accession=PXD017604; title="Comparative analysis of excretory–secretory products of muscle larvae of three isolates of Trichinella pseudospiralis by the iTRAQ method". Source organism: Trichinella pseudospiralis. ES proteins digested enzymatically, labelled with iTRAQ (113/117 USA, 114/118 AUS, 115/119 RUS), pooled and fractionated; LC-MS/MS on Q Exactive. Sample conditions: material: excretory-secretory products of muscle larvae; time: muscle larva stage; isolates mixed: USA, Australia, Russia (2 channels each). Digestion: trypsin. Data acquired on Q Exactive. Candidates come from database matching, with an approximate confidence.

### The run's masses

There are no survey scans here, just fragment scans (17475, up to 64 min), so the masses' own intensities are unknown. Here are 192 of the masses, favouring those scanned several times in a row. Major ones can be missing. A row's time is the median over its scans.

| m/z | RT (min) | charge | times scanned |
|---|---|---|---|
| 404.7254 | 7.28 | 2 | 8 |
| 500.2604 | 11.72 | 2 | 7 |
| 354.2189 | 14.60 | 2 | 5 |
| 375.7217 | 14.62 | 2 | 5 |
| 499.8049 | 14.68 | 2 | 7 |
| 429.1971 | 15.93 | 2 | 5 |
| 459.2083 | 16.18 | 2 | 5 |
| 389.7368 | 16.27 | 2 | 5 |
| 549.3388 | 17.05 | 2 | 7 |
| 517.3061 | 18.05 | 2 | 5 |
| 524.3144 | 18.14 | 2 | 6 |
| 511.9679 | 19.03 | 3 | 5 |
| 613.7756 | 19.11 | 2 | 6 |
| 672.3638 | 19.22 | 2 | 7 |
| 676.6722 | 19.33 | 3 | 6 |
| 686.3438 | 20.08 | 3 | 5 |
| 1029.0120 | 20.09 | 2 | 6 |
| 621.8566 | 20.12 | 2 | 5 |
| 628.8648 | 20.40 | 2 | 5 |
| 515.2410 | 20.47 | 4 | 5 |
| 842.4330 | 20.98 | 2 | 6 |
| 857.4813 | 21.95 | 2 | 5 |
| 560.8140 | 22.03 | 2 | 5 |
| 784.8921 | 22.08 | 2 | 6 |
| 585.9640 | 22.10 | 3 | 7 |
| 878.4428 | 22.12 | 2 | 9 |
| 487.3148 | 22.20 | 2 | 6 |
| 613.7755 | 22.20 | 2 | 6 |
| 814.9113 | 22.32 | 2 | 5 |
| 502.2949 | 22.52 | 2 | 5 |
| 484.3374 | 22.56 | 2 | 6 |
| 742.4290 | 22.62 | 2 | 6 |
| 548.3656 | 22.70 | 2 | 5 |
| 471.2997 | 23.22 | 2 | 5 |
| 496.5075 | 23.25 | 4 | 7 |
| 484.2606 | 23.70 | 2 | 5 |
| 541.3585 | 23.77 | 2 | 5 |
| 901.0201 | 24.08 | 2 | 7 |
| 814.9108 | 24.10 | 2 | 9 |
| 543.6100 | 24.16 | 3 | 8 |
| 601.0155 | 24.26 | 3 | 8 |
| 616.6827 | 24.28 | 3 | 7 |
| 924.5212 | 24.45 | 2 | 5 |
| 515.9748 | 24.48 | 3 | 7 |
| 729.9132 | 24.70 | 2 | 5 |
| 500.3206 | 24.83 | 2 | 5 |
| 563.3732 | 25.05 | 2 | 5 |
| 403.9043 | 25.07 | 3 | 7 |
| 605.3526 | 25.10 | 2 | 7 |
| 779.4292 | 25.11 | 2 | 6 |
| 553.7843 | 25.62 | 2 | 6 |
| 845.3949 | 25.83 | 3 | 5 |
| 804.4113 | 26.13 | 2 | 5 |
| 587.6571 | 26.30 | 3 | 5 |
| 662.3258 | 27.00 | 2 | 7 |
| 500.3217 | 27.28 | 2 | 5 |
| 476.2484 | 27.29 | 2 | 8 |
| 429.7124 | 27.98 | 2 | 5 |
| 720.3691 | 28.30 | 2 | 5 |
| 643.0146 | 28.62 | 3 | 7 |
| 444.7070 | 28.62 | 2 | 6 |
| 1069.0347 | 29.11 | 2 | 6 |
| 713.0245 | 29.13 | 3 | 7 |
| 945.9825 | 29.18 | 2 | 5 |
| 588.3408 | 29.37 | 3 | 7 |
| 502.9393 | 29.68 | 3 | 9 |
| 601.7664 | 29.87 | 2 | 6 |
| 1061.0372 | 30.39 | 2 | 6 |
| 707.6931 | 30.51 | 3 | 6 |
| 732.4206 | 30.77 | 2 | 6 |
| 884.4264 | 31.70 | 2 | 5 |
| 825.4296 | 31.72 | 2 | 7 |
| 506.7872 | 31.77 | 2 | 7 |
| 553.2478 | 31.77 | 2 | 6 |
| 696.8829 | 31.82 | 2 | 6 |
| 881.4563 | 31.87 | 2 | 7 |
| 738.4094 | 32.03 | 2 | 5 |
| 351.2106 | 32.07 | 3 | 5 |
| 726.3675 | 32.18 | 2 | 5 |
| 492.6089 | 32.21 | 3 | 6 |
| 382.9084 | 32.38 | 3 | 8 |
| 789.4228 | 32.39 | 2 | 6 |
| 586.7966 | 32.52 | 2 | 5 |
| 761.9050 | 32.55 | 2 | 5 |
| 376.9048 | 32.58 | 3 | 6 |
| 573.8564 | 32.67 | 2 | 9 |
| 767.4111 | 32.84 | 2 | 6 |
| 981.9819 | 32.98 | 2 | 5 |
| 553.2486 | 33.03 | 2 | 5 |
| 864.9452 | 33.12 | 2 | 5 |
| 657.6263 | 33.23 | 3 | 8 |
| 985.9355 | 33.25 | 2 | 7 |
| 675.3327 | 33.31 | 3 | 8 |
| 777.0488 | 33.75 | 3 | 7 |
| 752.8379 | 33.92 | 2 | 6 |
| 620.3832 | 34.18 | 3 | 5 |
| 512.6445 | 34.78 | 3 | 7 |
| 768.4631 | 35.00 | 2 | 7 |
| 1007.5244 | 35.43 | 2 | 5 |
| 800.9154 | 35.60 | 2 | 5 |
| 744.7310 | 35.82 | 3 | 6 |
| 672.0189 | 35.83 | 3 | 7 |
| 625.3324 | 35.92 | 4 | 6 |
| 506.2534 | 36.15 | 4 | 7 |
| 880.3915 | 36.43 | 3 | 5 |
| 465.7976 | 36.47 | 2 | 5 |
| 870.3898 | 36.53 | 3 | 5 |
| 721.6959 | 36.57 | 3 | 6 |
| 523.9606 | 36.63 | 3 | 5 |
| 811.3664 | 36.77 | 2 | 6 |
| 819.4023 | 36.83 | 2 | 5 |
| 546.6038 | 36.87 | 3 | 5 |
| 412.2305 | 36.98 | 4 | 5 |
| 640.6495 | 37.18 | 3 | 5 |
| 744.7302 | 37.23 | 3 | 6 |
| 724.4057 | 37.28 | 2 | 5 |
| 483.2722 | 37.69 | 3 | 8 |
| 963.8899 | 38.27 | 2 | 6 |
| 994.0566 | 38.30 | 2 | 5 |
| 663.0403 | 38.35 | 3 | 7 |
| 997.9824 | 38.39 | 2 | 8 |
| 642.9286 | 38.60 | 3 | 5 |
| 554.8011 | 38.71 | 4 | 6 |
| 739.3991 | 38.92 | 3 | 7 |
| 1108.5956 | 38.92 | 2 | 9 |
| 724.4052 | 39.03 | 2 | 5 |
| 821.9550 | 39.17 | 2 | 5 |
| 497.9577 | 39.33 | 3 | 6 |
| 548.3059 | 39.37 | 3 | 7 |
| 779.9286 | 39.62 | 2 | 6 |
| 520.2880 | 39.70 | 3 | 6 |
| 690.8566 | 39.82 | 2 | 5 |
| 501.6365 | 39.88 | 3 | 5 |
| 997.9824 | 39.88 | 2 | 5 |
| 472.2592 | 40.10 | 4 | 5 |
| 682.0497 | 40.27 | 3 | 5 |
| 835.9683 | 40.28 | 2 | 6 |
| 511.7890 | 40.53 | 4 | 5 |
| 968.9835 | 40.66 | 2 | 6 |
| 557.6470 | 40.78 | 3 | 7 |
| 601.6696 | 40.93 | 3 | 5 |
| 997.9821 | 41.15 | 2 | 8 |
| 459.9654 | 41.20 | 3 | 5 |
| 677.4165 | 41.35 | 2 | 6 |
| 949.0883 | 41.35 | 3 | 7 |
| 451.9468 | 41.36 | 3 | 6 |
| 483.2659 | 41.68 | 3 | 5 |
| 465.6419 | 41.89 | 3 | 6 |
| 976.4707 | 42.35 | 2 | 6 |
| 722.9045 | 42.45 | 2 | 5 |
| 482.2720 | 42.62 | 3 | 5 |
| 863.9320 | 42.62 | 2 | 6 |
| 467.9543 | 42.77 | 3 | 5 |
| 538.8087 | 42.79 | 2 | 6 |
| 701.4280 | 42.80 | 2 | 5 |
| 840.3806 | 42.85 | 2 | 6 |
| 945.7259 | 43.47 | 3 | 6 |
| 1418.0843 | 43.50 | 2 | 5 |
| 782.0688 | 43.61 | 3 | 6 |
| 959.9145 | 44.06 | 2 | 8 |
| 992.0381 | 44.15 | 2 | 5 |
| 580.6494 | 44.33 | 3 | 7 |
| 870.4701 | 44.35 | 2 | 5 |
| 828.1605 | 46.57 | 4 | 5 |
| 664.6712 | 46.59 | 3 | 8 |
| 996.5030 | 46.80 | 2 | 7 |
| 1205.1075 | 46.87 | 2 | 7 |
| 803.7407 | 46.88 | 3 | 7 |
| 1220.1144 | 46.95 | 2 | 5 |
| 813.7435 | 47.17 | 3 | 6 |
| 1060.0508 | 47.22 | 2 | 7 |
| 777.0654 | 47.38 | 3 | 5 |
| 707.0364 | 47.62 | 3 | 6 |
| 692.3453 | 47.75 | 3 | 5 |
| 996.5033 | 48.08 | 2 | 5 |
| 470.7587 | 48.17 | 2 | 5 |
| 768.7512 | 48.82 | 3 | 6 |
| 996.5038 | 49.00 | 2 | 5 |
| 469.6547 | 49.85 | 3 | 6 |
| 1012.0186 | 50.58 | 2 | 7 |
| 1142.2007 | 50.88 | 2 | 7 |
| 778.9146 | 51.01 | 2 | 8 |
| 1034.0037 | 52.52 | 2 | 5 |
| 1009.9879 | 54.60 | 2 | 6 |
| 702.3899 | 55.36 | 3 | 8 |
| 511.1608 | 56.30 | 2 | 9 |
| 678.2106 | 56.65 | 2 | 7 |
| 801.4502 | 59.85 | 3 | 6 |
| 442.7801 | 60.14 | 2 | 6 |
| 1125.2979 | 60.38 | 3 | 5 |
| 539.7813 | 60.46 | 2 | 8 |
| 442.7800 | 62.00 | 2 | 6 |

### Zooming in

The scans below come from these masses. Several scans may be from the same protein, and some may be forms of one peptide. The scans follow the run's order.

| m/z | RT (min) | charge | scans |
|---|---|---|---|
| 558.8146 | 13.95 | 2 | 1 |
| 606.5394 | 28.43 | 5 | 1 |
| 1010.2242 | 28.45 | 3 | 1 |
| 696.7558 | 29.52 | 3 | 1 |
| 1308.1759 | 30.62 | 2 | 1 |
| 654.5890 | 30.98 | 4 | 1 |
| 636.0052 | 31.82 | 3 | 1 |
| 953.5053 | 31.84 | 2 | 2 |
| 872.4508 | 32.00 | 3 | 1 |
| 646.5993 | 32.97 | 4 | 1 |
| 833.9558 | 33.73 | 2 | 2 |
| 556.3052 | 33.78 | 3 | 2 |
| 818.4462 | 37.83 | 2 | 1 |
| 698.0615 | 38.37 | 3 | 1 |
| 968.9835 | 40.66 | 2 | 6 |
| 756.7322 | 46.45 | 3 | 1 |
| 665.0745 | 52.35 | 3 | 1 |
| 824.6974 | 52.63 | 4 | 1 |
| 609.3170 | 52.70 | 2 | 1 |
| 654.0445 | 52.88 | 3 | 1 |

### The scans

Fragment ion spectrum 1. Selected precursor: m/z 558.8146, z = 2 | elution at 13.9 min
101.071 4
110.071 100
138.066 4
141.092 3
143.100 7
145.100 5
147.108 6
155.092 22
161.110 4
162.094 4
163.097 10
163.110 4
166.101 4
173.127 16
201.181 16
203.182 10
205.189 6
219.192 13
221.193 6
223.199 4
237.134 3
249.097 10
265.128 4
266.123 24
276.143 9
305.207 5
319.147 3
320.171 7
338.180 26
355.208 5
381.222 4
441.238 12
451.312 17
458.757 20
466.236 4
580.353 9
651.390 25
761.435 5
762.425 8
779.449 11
Peaks accounted for: 451.312 y1 +K(itraq8), 580.353 y2 +E, 651.390 y3 +A, 779.449 y4 +Q, 458.757 y5(2+) +H, 338.180 b3 +TVH, 466.236 b4 +Q, 761.435 y4-18, 762.425 y4-17, 381.222 y4-18(2+), 320.171 b3-18, 173.127 a2, 237.134 int(VH), 266.123 int(HQ), 101.071 imm(Q), 110.071 imm(H), 305.207 intact tag
ID: TVHQAEK(itraq8) (confidence 0.99)
Source protein: RWD domain-containing protein 2B (Rwdd2b, A0A0V1G5Q5)

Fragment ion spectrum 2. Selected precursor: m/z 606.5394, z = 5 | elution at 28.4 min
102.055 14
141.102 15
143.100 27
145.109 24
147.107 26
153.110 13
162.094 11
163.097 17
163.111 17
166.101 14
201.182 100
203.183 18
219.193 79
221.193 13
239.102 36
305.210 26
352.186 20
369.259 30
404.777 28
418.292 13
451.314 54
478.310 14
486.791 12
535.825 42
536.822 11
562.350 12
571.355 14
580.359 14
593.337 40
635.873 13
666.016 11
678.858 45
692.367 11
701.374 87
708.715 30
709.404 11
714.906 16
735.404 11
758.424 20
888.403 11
Peaks accounted for: 451.314 y1 +K(itraq8), 580.359 y2 +E, 709.404 y3 +E, 571.355 y4(2+) +K(itraq8), 635.873 y5(2+) +E, 714.906 y7(2+) +SA, 758.424 y8(2+) +S, 369.259 b1(2+) +(itraq8)-K(itraq8), 404.777 b2(2+) +A, 478.310 b3(2+) +F, 535.825 b4(2+) +D, 562.350 y2-18, 692.367 y3-17, 102.055 imm(E), 305.210 intact tag
ID: (itraq8)-K(itraq8)AFDNTDLSSAEK(itraq8)EEK(itraq8) (confidence 0.99)
Source protein: RWD domain-containing protein 2B (Rwdd2b, A0A0V1G5Q5)

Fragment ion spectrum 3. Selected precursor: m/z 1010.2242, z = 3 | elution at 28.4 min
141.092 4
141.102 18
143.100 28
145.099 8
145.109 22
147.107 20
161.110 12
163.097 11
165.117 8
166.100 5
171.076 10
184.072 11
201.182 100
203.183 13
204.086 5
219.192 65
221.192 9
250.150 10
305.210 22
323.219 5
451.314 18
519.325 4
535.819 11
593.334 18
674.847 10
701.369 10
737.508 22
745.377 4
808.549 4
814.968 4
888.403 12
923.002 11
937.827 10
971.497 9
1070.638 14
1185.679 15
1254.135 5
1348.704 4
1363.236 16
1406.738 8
Peaks accounted for: 451.314 y1 +K(itraq8), 814.968 y9(2+), 923.002 y11(2+) +TD, 737.508 b1 +(itraq8)-K(itraq8), 808.549 b2 +A, 1070.638 b4 +FD, 535.819 b4(2+), 971.497 y12-17(2+), 305.210 intact tag
ID: (itraq8)-K(itraq8)AFDNTDLSSAEK(itraq8)EEK(itraq8) (confidence 0.90)
Source protein: RWD domain-containing protein 2B (Rwdd2b, A0A0V1G5Q5)

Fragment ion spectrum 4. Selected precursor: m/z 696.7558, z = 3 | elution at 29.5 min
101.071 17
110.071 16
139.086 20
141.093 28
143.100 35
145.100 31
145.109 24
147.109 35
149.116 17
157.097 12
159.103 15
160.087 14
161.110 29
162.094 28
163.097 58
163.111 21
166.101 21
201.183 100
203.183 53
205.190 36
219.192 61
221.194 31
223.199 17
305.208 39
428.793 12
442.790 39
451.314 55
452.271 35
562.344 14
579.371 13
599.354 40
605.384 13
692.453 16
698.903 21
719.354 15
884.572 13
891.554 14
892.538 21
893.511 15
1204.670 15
Peaks accounted for: 451.314 y1 +K(itraq8), 579.371 y2 +Q, 692.453 y3 +L, 891.554 y5 +AQ, 1204.670 y8 +PTD, 452.271 b1 +(itraq8)-F, 884.572 b2 +K(itraq8), 442.790 b2(2+), 599.354 b5(2+) +PTD, 698.903 b7(2+) +AQ, 562.344 y2-17, 101.071 imm(Q), 305.208 intact tag
ID: (itraq8)-FK(itraq8)PTDAQLQK(itraq8) (confidence 0.99)
Source protein: GDP-fucose protein O-fucosyltransferase 2 (pad-2, A0A0V1FKI8)

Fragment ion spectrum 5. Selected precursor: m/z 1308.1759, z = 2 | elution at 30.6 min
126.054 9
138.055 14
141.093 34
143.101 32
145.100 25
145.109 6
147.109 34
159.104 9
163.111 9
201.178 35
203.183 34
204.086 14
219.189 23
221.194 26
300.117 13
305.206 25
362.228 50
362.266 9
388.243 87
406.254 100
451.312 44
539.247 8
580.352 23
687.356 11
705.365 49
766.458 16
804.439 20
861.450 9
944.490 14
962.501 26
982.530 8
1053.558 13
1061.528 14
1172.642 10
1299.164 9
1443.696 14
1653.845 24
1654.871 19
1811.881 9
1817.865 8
Peaks accounted for: 451.312 y1 +K(itraq8), 580.352 y2 +E, 766.458 y4 +SV, 982.530 y6 +SE, 1053.558 y7 +A, 1443.696 y11, 1653.845 y13 +PI, 1811.881 y15 +GT, 406.254 b1 +(itraq8)-T, 705.365 b4 +PSD, 804.439 b5 +V, 861.450 b6 +G, 962.501 b7 +T, 1172.642 b9 +PI, 687.356 b4-18, 944.490 b7-18, 1299.164 prec-18(2+), 300.117 int(PSD)
ID: (itraq8)-TPSDVGTPISSSEASESVEK(itraq8) (confidence 0.99)
Source protein: RWD domain-containing protein 2B (Rwdd2b, A0A0V1G5Q5)

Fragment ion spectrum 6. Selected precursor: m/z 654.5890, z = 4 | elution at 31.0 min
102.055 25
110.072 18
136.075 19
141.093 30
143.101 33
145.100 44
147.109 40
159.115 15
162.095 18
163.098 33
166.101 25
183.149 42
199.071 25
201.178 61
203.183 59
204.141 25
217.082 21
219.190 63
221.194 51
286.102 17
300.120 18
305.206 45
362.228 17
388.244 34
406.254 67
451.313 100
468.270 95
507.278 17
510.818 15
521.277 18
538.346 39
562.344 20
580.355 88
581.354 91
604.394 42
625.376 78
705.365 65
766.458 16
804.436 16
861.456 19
The same neutral mass as scan 5, in a different charge state and at about the same time. The peaks in common include that scan's b1, b4, b5, b6, y1, y2 and y4.
Peaks accounted for: 451.313 y1 +K(itraq8), 580.355 y2 +E, 766.458 y4 +SV, 406.254 b1 +(itraq8)-T, 705.365 b4 +PSD, 804.436 b5 +V, 861.456 b6 +G, 562.344 a3, 102.055 imm(E)
ID: (itraq8)-TPSDVGTPISSSEASESVEK(itraq8) (confidence 0.90)
Source protein: RWD domain-containing protein 2B (Rwdd2b, A0A0V1G5Q5)

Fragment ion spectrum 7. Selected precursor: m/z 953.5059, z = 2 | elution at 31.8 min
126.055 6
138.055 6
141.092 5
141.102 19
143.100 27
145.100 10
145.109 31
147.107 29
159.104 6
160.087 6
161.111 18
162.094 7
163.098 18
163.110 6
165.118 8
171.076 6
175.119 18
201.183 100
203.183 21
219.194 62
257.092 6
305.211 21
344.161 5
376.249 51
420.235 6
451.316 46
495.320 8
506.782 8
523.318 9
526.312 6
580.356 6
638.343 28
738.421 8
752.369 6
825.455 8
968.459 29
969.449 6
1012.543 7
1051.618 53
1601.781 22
Peaks accounted for: 451.316 y1 +K(itraq8), 580.356 y2 +E, 738.421 y4 +SA, 825.455 y5 +S, 376.249 b1 +(itraq8)-A, 523.318 b2 +F, 638.343 b3 +D, 968.459 b6 +NTD, 495.320 a2, 305.211 intact tag
ID: (itraq8)-AFDNTDLSSAEK(itraq8) (confidence 0.99)
Source protein: RWD domain-containing protein 2B (Rwdd2b, A0A0V1G5Q5)

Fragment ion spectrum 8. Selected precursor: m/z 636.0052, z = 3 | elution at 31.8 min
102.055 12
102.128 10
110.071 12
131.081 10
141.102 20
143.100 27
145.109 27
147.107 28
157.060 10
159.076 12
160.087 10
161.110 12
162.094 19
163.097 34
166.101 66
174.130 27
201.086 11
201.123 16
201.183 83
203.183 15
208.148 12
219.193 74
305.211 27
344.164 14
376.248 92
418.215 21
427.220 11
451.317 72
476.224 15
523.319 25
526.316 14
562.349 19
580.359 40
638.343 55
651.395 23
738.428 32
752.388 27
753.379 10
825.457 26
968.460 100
Same neutral mass as scan 7, in a different charge state and at about the same time. Shared peaks include that scan's b1, b2, b3, b6, y1, y2, y4 and y5.
Peaks accounted for: 451.317 y1 +K(itraq8), 580.359 y2 +E, 651.395 y3 +A, 738.428 y4 +S, 825.457 y5 +S, 376.248 b1 +(itraq8)-A, 523.319 b2 +F, 638.343 b3 +D, 752.388 b4 +N, 968.460 b6 +TD, 562.349 y2-18, 131.081 int(SA-28), 159.076 int(SA), 201.086 int(AE), 201.123 int(LS), 102.055 imm(E), 305.211 intact tag
ID: (itraq8)-AFDNTDLSSAEK(itraq8) (confidence 0.99)
Source protein: RWD domain-containing protein 2B (Rwdd2b, A0A0V1G5Q5)

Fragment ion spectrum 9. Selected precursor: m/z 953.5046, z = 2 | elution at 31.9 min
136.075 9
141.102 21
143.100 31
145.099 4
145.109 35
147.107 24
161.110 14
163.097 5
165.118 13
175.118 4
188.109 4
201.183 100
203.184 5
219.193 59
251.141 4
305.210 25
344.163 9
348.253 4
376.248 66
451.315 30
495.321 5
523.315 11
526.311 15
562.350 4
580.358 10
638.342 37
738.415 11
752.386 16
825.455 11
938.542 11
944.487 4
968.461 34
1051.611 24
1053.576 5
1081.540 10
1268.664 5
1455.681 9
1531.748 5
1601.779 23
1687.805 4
Same neutral mass as scan 8, at another charge and at about the same time. The peaks in common include that scan's b1, b2, b3, b4, b6, y1, y2 and y5.
Peaks accounted for: 451.315 y1 +K(itraq8), 580.358 y2 +E, 825.455 y5 +SSA, 938.542 y6 +L, 1053.576 y7 +D, 1268.664 y9 +NT, 376.248 b1 +(itraq8)-A, 523.315 b2 +F, 638.342 b3 +D, 752.386 b4 +N, 968.461 b6 +TD, 1081.540 b7 +L, 1455.681 b11, 562.350 y2-18, 348.253 a1, 495.321 a2, 944.487 prec-18(2+), 305.210 intact tag
ID: (itraq8)-AFDNTDLSSAEK(itraq8) (confidence 0.99)
Source protein: RWD domain-containing protein 2B (Rwdd2b, A0A0V1G5Q5)

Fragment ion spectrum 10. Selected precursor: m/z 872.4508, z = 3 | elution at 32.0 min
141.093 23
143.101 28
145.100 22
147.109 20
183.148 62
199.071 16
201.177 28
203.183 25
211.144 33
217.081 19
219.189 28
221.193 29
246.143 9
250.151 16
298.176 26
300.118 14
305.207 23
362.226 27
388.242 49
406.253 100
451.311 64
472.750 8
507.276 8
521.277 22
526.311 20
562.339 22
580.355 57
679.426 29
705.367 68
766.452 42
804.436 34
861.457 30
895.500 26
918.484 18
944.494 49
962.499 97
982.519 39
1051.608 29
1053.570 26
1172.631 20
The same neutral mass as scan 6, at another charge. Shared peaks include scan 6's b1, b4, b5, b6, y1, y2 and y4.
Peaks accounted for: 451.311 y1 +K(itraq8), 580.355 y2 +E, 679.426 y3 +V, 766.452 y4 +S, 895.500 y5 +E, 982.519 y6 +S, 1053.570 y7 +A, 406.253 b1 +(itraq8)-T, 705.367 b4 +PSD, 804.436 b5 +V, 861.457 b6 +G, 962.499 b7 +T, 1172.631 b9 +PI, 944.494 b7-18, 562.339 a3, 183.148 int(PI-28), 199.071 int(SE-18), 211.144 int(PI), 217.081 int(SE), 298.176 int(PIS), 300.118 int(PSD)
ID: (itraq8)-TPSDVGTPISSSEASESVEK(itraq8) (confidence 0.99)
Source protein: RWD domain-containing protein 2B (Rwdd2b, A0A0V1G5Q5)

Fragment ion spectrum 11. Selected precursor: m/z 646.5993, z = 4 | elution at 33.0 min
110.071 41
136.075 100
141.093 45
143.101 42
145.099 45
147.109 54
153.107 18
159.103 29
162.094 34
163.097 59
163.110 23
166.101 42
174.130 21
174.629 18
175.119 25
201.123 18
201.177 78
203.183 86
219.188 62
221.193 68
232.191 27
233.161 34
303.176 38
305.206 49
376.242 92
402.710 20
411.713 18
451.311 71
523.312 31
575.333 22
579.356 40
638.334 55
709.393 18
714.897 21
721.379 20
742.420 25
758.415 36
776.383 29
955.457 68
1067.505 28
Peaks accounted for: 451.311 y1 +K(itraq8), 709.393 y3 +EE, 714.897 y7(2+), 758.415 y8(2+) +S, 376.242 b1 +(itraq8)-A, 523.312 b2 +F, 638.334 b3 +D, 955.457 b6 +TTD, 721.379 b4-18, 305.206 intact tag
ID: (itraq8)-AFDTTDLSSAEK(itraq8)EEK(itraq8) (confidence 0.90)
Source protein: a variant or close relative of RWD domain-containing protein 2B (Rwdd2b, A0A0V1G5Q5)

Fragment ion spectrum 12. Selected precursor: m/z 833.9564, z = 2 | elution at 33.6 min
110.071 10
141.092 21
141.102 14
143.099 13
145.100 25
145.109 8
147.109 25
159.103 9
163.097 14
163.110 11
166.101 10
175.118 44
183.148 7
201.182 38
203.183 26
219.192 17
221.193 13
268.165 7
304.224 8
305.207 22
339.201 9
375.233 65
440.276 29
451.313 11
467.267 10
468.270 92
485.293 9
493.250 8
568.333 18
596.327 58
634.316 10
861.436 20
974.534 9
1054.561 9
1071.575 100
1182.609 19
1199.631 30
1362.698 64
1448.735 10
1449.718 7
Peaks accounted for: 175.118 y1 +R, 375.233 y3 +SI, 634.316 y6 +SGD, 861.436 y9 +GAV, 974.534 y10 +I, 1071.575 y11 +P, 1199.631 y12 +Q, 468.270 b1 +(itraq8)-Y, 596.327 b2 +Q, 1054.561 y11-17, 1182.609 y12-17, 1362.698 b11-17, 440.276 a1, 568.333 a2, 268.165 int(PIG), 339.201 int(QPI)
ID: (itraq8)-YQPIGAVSGDSIR (confidence 0.99)
Source protein: SUN domain-containing protein 1 (SUN1, A0A0V0Y897)

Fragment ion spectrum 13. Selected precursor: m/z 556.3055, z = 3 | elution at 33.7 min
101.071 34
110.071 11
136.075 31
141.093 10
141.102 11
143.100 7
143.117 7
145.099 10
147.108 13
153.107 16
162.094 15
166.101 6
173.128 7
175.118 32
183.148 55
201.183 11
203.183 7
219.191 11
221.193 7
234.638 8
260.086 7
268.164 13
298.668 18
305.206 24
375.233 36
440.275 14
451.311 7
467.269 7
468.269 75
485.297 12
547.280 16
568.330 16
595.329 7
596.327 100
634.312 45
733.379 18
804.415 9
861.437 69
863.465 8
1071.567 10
The same neutral mass as scan 12, in a different charge state and at about the same time. Recurring here: scan 12's b1, b2, y1, y3, y6, y9 and y11.
Peaks accounted for: 175.118 y1 +R, 375.233 y3 +SI, 547.280 y5 +GD, 634.312 y6 +S, 733.379 y7 +V, 804.415 y8 +A, 861.437 y9 +G, 1071.567 y11 +PI, 468.269 b1 +(itraq8)-Y, 596.327 b2 +Q, 440.275 a1, 568.330 a2, 260.086 int(SGD), 268.164 int(PIG), 101.071 imm(Q), 136.075 imm(Y)
ID: (itraq8)-YQPIGAVSGDSIR (confidence 0.99)
Source protein: SUN domain-containing protein 1 (SUN1, A0A0V0Y897)

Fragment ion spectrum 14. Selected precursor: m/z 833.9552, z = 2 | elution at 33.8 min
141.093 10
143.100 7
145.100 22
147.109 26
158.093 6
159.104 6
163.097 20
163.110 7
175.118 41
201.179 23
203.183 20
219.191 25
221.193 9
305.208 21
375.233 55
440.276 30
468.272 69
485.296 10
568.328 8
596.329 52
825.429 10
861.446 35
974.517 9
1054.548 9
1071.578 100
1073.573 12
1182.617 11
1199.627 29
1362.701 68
Same neutral mass as scan 13, at another charge and at about the same time. The peaks in common include that scan's b1, b2, y1, y3, y9 and y11.
Peaks accounted for: 175.118 y1 +R, 375.233 y3 +SI, 861.446 y9, 974.517 y10 +I, 1071.578 y11 +P, 1199.627 y12 +Q, 468.272 b1 +(itraq8)-Y, 596.329 b2 +Q, 158.093 y1-17, 1054.548 y11-17, 1182.617 y12-17, 1362.701 b11-17, 440.276 a1, 568.328 a2, 825.429 prec-17(2+)
ID: (itraq8)-YQPIGAVSGDSIR (confidence 0.99)
Source protein: SUN domain-containing protein 1 (SUN1, A0A0V0Y897)

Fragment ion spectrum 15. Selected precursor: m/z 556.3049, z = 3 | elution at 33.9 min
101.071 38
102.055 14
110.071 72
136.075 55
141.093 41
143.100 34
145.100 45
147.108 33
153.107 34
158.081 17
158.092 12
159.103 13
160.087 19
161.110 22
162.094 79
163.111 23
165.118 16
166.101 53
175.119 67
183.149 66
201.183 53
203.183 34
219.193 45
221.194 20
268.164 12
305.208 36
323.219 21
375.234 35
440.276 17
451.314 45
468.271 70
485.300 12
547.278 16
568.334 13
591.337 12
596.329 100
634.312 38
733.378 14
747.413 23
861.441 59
Same precursor as scan 13 and at about the same time. The peaks in common include scan 13's b1, b2, y1, y3, y5, y6, y7 and y9.
Peaks accounted for: 175.119 y1 +R, 375.234 y3 +SI, 547.278 y5 +GD, 634.312 y6 +S, 733.378 y7 +V, 861.441 y9 +GA, 468.271 b1 +(itraq8)-Y, 596.329 b2 +Q, 158.092 y1-17, 440.276 a1, 568.334 a2, 268.164 int(PIG), 101.071 imm(Q), 136.075 imm(Y), 305.208 intact tag
ID: (itraq8)-YQPIGAVSGDSIR (confidence 0.99)
Source protein: SUN domain-containing protein 1 (SUN1, A0A0V0Y897)

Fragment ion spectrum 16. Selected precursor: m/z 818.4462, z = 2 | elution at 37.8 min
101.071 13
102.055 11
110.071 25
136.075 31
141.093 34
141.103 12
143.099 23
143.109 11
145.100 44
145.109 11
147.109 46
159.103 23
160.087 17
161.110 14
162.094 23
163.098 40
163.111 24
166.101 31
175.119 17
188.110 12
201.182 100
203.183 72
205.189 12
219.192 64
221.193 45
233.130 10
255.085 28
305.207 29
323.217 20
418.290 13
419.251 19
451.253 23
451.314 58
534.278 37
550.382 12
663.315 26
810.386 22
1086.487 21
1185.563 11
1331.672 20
Peaks accounted for: 451.314 y1 +K(itraq8), 550.382 y2 +V, 419.251 b1 +(itraq8)-N, 534.278 b2 +D, 663.315 b3 +E, 810.386 b4 +F, 1086.487 b6 +FE, 1185.563 b7 +V, 102.055 imm(E)
ID: (itraq8)-NDEFFEVK(itraq8) (confidence 0.99)
Source protein: Apple domain-containing protein (T4E_11472, A0A0V0YNM0)

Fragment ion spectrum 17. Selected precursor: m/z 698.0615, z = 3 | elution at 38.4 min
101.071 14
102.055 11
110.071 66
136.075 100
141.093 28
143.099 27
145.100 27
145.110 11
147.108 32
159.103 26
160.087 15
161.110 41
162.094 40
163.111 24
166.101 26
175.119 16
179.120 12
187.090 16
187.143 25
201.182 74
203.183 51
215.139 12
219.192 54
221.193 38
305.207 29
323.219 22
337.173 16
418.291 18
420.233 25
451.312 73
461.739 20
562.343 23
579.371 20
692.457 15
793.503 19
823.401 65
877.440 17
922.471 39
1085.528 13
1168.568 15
Peaks accounted for: 451.312 y1 +K(itraq8), 579.371 y2 +Q, 692.457 y3 +L, 793.503 y4 +T, 420.233 b1 +(itraq8)-D, 823.401 b5, 922.471 b6 +V, 1085.528 b7 +Y, 562.343 y2-17, 1168.568 b8-18, 101.071 imm(Q), 136.075 imm(Y), 305.207 intact tag
ID: (itraq8)-DSTTNVYTITLQK(itraq8) (confidence 0.99)
Source protein: RWD domain-containing protein 2B (Rwdd2b, A0A0V1G5Q5)

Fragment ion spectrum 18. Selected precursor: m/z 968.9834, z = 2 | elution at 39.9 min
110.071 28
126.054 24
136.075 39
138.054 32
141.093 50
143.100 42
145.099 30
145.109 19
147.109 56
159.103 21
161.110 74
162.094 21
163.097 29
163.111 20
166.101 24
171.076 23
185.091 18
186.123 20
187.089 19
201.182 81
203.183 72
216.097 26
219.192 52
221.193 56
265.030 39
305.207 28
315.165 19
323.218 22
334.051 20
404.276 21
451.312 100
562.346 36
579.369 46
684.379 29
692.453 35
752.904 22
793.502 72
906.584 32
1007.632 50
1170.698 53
Relative to scan 17, this peptide measures about 155.21 Da lighter. The peaks in common include scan 17's y1, y2, y3 and y4. Shifted by that mass: that scan's b1 to 265.030 (b2 here).
Peaks accounted for: 451.312 y1 +K(itraq8), 579.369 y2 +Q, 692.453 y3 +L, 793.502 y4 +T, 906.584 y5 +I, 1007.632 y6 +T, 1170.698 y7 +Y, 265.030 b2 +C(mmts)D, 562.346 y2-17, 334.051 b3-18, 315.165 int(TNV), 136.075 imm(Y), 305.207 intact tag
ID: C(mmts)DSTTNVYTITLQK(itraq8) (confidence 0.99)
Source protein: RWD domain-containing protein 2B (Rwdd2b, A0A0V1G5Q5)

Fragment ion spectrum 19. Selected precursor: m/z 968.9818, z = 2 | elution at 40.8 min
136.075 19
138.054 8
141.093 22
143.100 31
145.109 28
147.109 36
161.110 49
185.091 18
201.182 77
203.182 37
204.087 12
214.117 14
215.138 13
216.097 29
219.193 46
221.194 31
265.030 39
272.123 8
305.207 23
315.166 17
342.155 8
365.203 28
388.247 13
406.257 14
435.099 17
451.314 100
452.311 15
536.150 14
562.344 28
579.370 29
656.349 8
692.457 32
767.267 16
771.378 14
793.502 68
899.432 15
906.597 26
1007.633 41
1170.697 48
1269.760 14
The same precursor as scan 18. Recurring here: scan 18's b2, y1, y2, y3, y4, y5, y6 and y7.
Peaks accounted for: 451.314 y1 +K(itraq8), 579.370 y2 +Q, 692.457 y3 +L, 793.502 y4 +T, 906.597 y5 +I, 1007.633 y6 +T, 1170.697 y7 +Y, 1269.760 y8 +V, 265.030 b2 +C(mmts)D, 767.267 b7, 562.344 y2-17, 435.099 b4-18, 536.150 b5-18, 214.117 int(NV), 215.138 int(TI), 216.097 int(TN), 315.166 int(TNV), 136.075 imm(Y)
ID: C(mmts)DSTTNVYTITLQK(itraq8) (confidence 0.99)
Source protein: RWD domain-containing protein 2B (Rwdd2b, A0A0V1G5Q5)

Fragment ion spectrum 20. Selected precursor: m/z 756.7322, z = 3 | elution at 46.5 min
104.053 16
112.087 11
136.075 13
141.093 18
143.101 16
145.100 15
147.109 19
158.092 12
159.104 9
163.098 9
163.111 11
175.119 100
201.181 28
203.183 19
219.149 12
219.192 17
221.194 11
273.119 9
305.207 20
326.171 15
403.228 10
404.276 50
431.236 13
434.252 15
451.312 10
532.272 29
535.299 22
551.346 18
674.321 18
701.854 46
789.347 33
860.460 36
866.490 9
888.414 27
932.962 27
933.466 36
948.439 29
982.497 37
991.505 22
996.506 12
Peaks accounted for: 175.119 y1 +R, 403.228 y3 +ID, 532.272 y4 +E, 948.439 y8, 701.854 y12(2+), 932.962 y16(2+), 404.276 b1 +(itraq8)-V, 551.346 b2 +F, 866.490 b5 +VTD, 158.092 y1-17, 273.119 y2-17, 860.460 b13-17(2+), 112.087 imm(R-17), 933.466 y16(2+) M+1
ID: (itraq8)-VFVTDAINRPFGDEIDR (confidence 0.90)
Source protein: RWD domain-containing protein 2B (Rwdd2b, A0A0V1G5Q5)

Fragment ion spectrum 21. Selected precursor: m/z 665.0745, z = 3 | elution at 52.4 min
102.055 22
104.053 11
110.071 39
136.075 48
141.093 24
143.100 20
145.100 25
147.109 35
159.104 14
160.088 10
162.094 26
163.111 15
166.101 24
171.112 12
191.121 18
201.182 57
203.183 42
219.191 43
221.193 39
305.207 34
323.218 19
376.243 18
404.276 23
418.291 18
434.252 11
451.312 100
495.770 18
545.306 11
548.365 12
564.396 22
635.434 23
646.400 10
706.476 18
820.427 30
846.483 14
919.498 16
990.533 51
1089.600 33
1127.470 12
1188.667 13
Peaks accounted for: 451.312 y1 +K(itraq8), 564.396 y2 +L, 635.434 y3 +A, 706.476 y4 +A, 376.243 b1 +(itraq8)-A, 820.427 b5, 919.498 b6 +V, 990.533 b7 +A, 1089.600 b8 +V, 1188.667 b9 +V, 305.207 intact tag
ID: (itraq8)-ALTN(deam)DVAVVVAALK(itraq8) (confidence 0.95)
Source protein: Lupus La-like protein A (ssb-a, A0A0V1KFU5)

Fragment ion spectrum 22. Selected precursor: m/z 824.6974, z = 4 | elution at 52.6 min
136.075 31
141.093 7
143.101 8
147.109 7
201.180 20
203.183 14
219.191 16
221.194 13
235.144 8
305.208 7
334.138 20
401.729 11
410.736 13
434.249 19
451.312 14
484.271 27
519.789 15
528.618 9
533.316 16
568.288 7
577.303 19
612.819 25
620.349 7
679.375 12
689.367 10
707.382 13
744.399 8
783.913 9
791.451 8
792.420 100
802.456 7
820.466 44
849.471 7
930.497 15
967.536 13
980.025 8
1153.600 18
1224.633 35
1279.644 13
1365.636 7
Peaks accounted for: 451.312 y1 +K(itraq8), 791.451 y4 +PNE, 679.375 y9(2+), 792.420 y11(2+) +PQ(deam), 528.618 y11(3+), 930.497 y13(2+) +YI, 980.025 y14(2+) +V, 434.249 b1 +(itraq8)-E, 533.316 b2 +V, 620.349 b3 +S, 707.382 b4 +S, 820.466 b5 +L, 967.536 b6 +F, 1153.600 b8 +AD, 1224.633 b9 +A, 783.913 y11-17(2+), 689.367 b4-18, 802.456 b5-18, 334.138 int(FAD), 136.075 imm(Y), 305.208 intact tag
ID: (itraq8)-EVSSLFADAIVYIPQ(deam)GQRPQPNEK(itraq8) (confidence 0.85); alternatively (itraq8)-EVSSLFADAIVYIPQGQ(deam)RPQPNEK(itraq8) (confidence 0.05)
Too few site-determining ions to place the modification firmly.
Source protein: RWD domain-containing protein 2B (Rwdd2b, A0A0V1G5Q5)

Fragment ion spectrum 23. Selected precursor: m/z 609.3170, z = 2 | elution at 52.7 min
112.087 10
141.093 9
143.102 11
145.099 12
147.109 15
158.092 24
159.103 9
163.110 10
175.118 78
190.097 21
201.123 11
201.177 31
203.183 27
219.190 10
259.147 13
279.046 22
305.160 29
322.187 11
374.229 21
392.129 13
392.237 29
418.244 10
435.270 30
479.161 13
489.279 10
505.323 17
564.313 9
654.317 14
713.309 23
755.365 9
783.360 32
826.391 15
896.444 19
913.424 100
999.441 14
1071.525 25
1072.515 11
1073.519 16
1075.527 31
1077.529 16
Peaks accounted for: 175.118 y1 +R, 322.187 y2 +F, 435.270 y3 +L, 564.313 y4 +E, 713.309 y5 +C(mmts), 826.391 y6 +I, 392.237 b1 +(itraq8)-S, 505.323 b2 +I, 654.317 b3 +C(mmts), 783.360 b4 +E, 896.444 b5 +L, 158.092 y1-17, 305.160 y2-17, 418.244 y3-17, 755.365 a4, 279.046 int(C(mmts)E), 392.129 int(IC(mmts)E), 112.087 imm(R-17)
ID: (itraq8)-SIC(mmts)ELFR (confidence 0.99)
Source protein: RWD domain-containing protein 2B (Rwdd2b, A0A0V1G5Q5)

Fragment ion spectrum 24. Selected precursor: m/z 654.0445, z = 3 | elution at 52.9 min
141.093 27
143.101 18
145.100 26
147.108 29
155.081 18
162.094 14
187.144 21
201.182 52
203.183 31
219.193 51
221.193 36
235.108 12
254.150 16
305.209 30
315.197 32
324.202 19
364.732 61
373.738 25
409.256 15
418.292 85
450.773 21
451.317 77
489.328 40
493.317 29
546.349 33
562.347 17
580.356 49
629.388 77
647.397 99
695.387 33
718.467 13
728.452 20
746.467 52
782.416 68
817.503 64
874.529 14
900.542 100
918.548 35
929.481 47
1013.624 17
Peaks accounted for: 451.317 y1 +K(itraq8), 580.356 y2 +E, 695.387 y3 +D, 782.416 y4 +S, 929.481 y5 +F, 418.292 b1 +(itraq8)-I, 489.328 b2 +A, 546.349 b3 +G, 647.397 b4 +T, 746.467 b5 +V, 817.503 b6 +A, 918.548 b7 +T, 562.347 y2-18, 629.388 b4-18, 728.452 b5-18, 900.542 b7-18, 1013.624 b8-18, 718.467 a5, 235.108 int(FS), 305.209 intact tag
ID: (itraq8)-IAGTVATLFSDEK(itraq8) (confidence 0.99)
Source protein: SUN domain-containing protein 1 (SUN1, A0A0V0Y897)

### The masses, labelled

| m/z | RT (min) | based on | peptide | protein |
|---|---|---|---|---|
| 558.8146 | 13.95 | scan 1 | TVHQAEK(itraq8) | Rwdd2b |
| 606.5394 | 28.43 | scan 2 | (itraq8)-K(itraq8)AFDNTDLSSAEK(itraq8)EEK(itraq8) | Rwdd2b |
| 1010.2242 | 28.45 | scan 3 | (itraq8)-K(itraq8)AFDNTDLSSAEK(itraq8)EEK(itraq8) | Rwdd2b |
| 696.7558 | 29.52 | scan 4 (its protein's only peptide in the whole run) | (itraq8)-FK(itraq8)PTDAQLQK(itraq8) | pad-2 (rests on one peptide) |
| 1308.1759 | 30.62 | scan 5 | (itraq8)-TPSDVGTPISSSEASESVEK(itraq8) | Rwdd2b |
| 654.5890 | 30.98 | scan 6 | (itraq8)-TPSDVGTPISSSEASESVEK(itraq8) | Rwdd2b |
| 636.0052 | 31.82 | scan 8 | (itraq8)-AFDNTDLSSAEK(itraq8) | Rwdd2b |
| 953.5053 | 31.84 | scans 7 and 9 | (itraq8)-AFDNTDLSSAEK(itraq8) | Rwdd2b |
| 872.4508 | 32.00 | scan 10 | (itraq8)-TPSDVGTPISSSEASESVEK(itraq8) | Rwdd2b |
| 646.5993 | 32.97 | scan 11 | (itraq8)-AFDTTDLSSAEK(itraq8)EEK(itraq8) | a variant or close relative of Rwdd2b |
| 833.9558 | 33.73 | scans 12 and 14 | (itraq8)-YQPIGAVSGDSIR | SUN1 |
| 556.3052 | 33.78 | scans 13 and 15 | (itraq8)-YQPIGAVSGDSIR | SUN1 |
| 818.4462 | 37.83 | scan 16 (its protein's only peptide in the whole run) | (itraq8)-NDEFFEVK(itraq8) | Apple domain-containing protein (A0A0V0YNM0) (rests on one peptide) |
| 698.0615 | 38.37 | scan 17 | (itraq8)-DSTTNVYTITLQK(itraq8) | Rwdd2b |
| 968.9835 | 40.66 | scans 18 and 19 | C(mmts)DSTTNVYTITLQK(itraq8) | Rwdd2b |
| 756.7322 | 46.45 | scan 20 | (itraq8)-VFVTDAINRPFGDEIDR | Rwdd2b |
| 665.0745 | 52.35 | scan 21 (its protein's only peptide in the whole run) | (itraq8)-ALTN(deam)DVAVVVAALK(itraq8) | ssb-a (rests on one peptide) |
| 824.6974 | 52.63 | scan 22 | (itraq8)-EVSSLFADAIVYIPQ(deam)GQRPQPNEK(itraq8) (site uncertain) | Rwdd2b |
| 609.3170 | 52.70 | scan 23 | (itraq8)-SIC(mmts)ELFR | Rwdd2b |
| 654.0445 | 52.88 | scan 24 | (itraq8)-IAGTVATLFSDEK(itraq8) | SUN1 |

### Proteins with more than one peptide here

- Scans 1, 2, 3, 5, 6, 7, 8, 9, 10, 11, 17, 18, 19, 20, 22 and 23: 10 peptides of RWD domain-containing protein 2B (Rwdd2b, A0A0V1G5Q5) or of its close relatives.
- Scans 12, 13, 14, 15 and 24: 2 peptides of SUN domain-containing protein 1 (SUN1, A0A0V0Y897). These scans cover residues 417-429 and 470-482 of its 911 residues.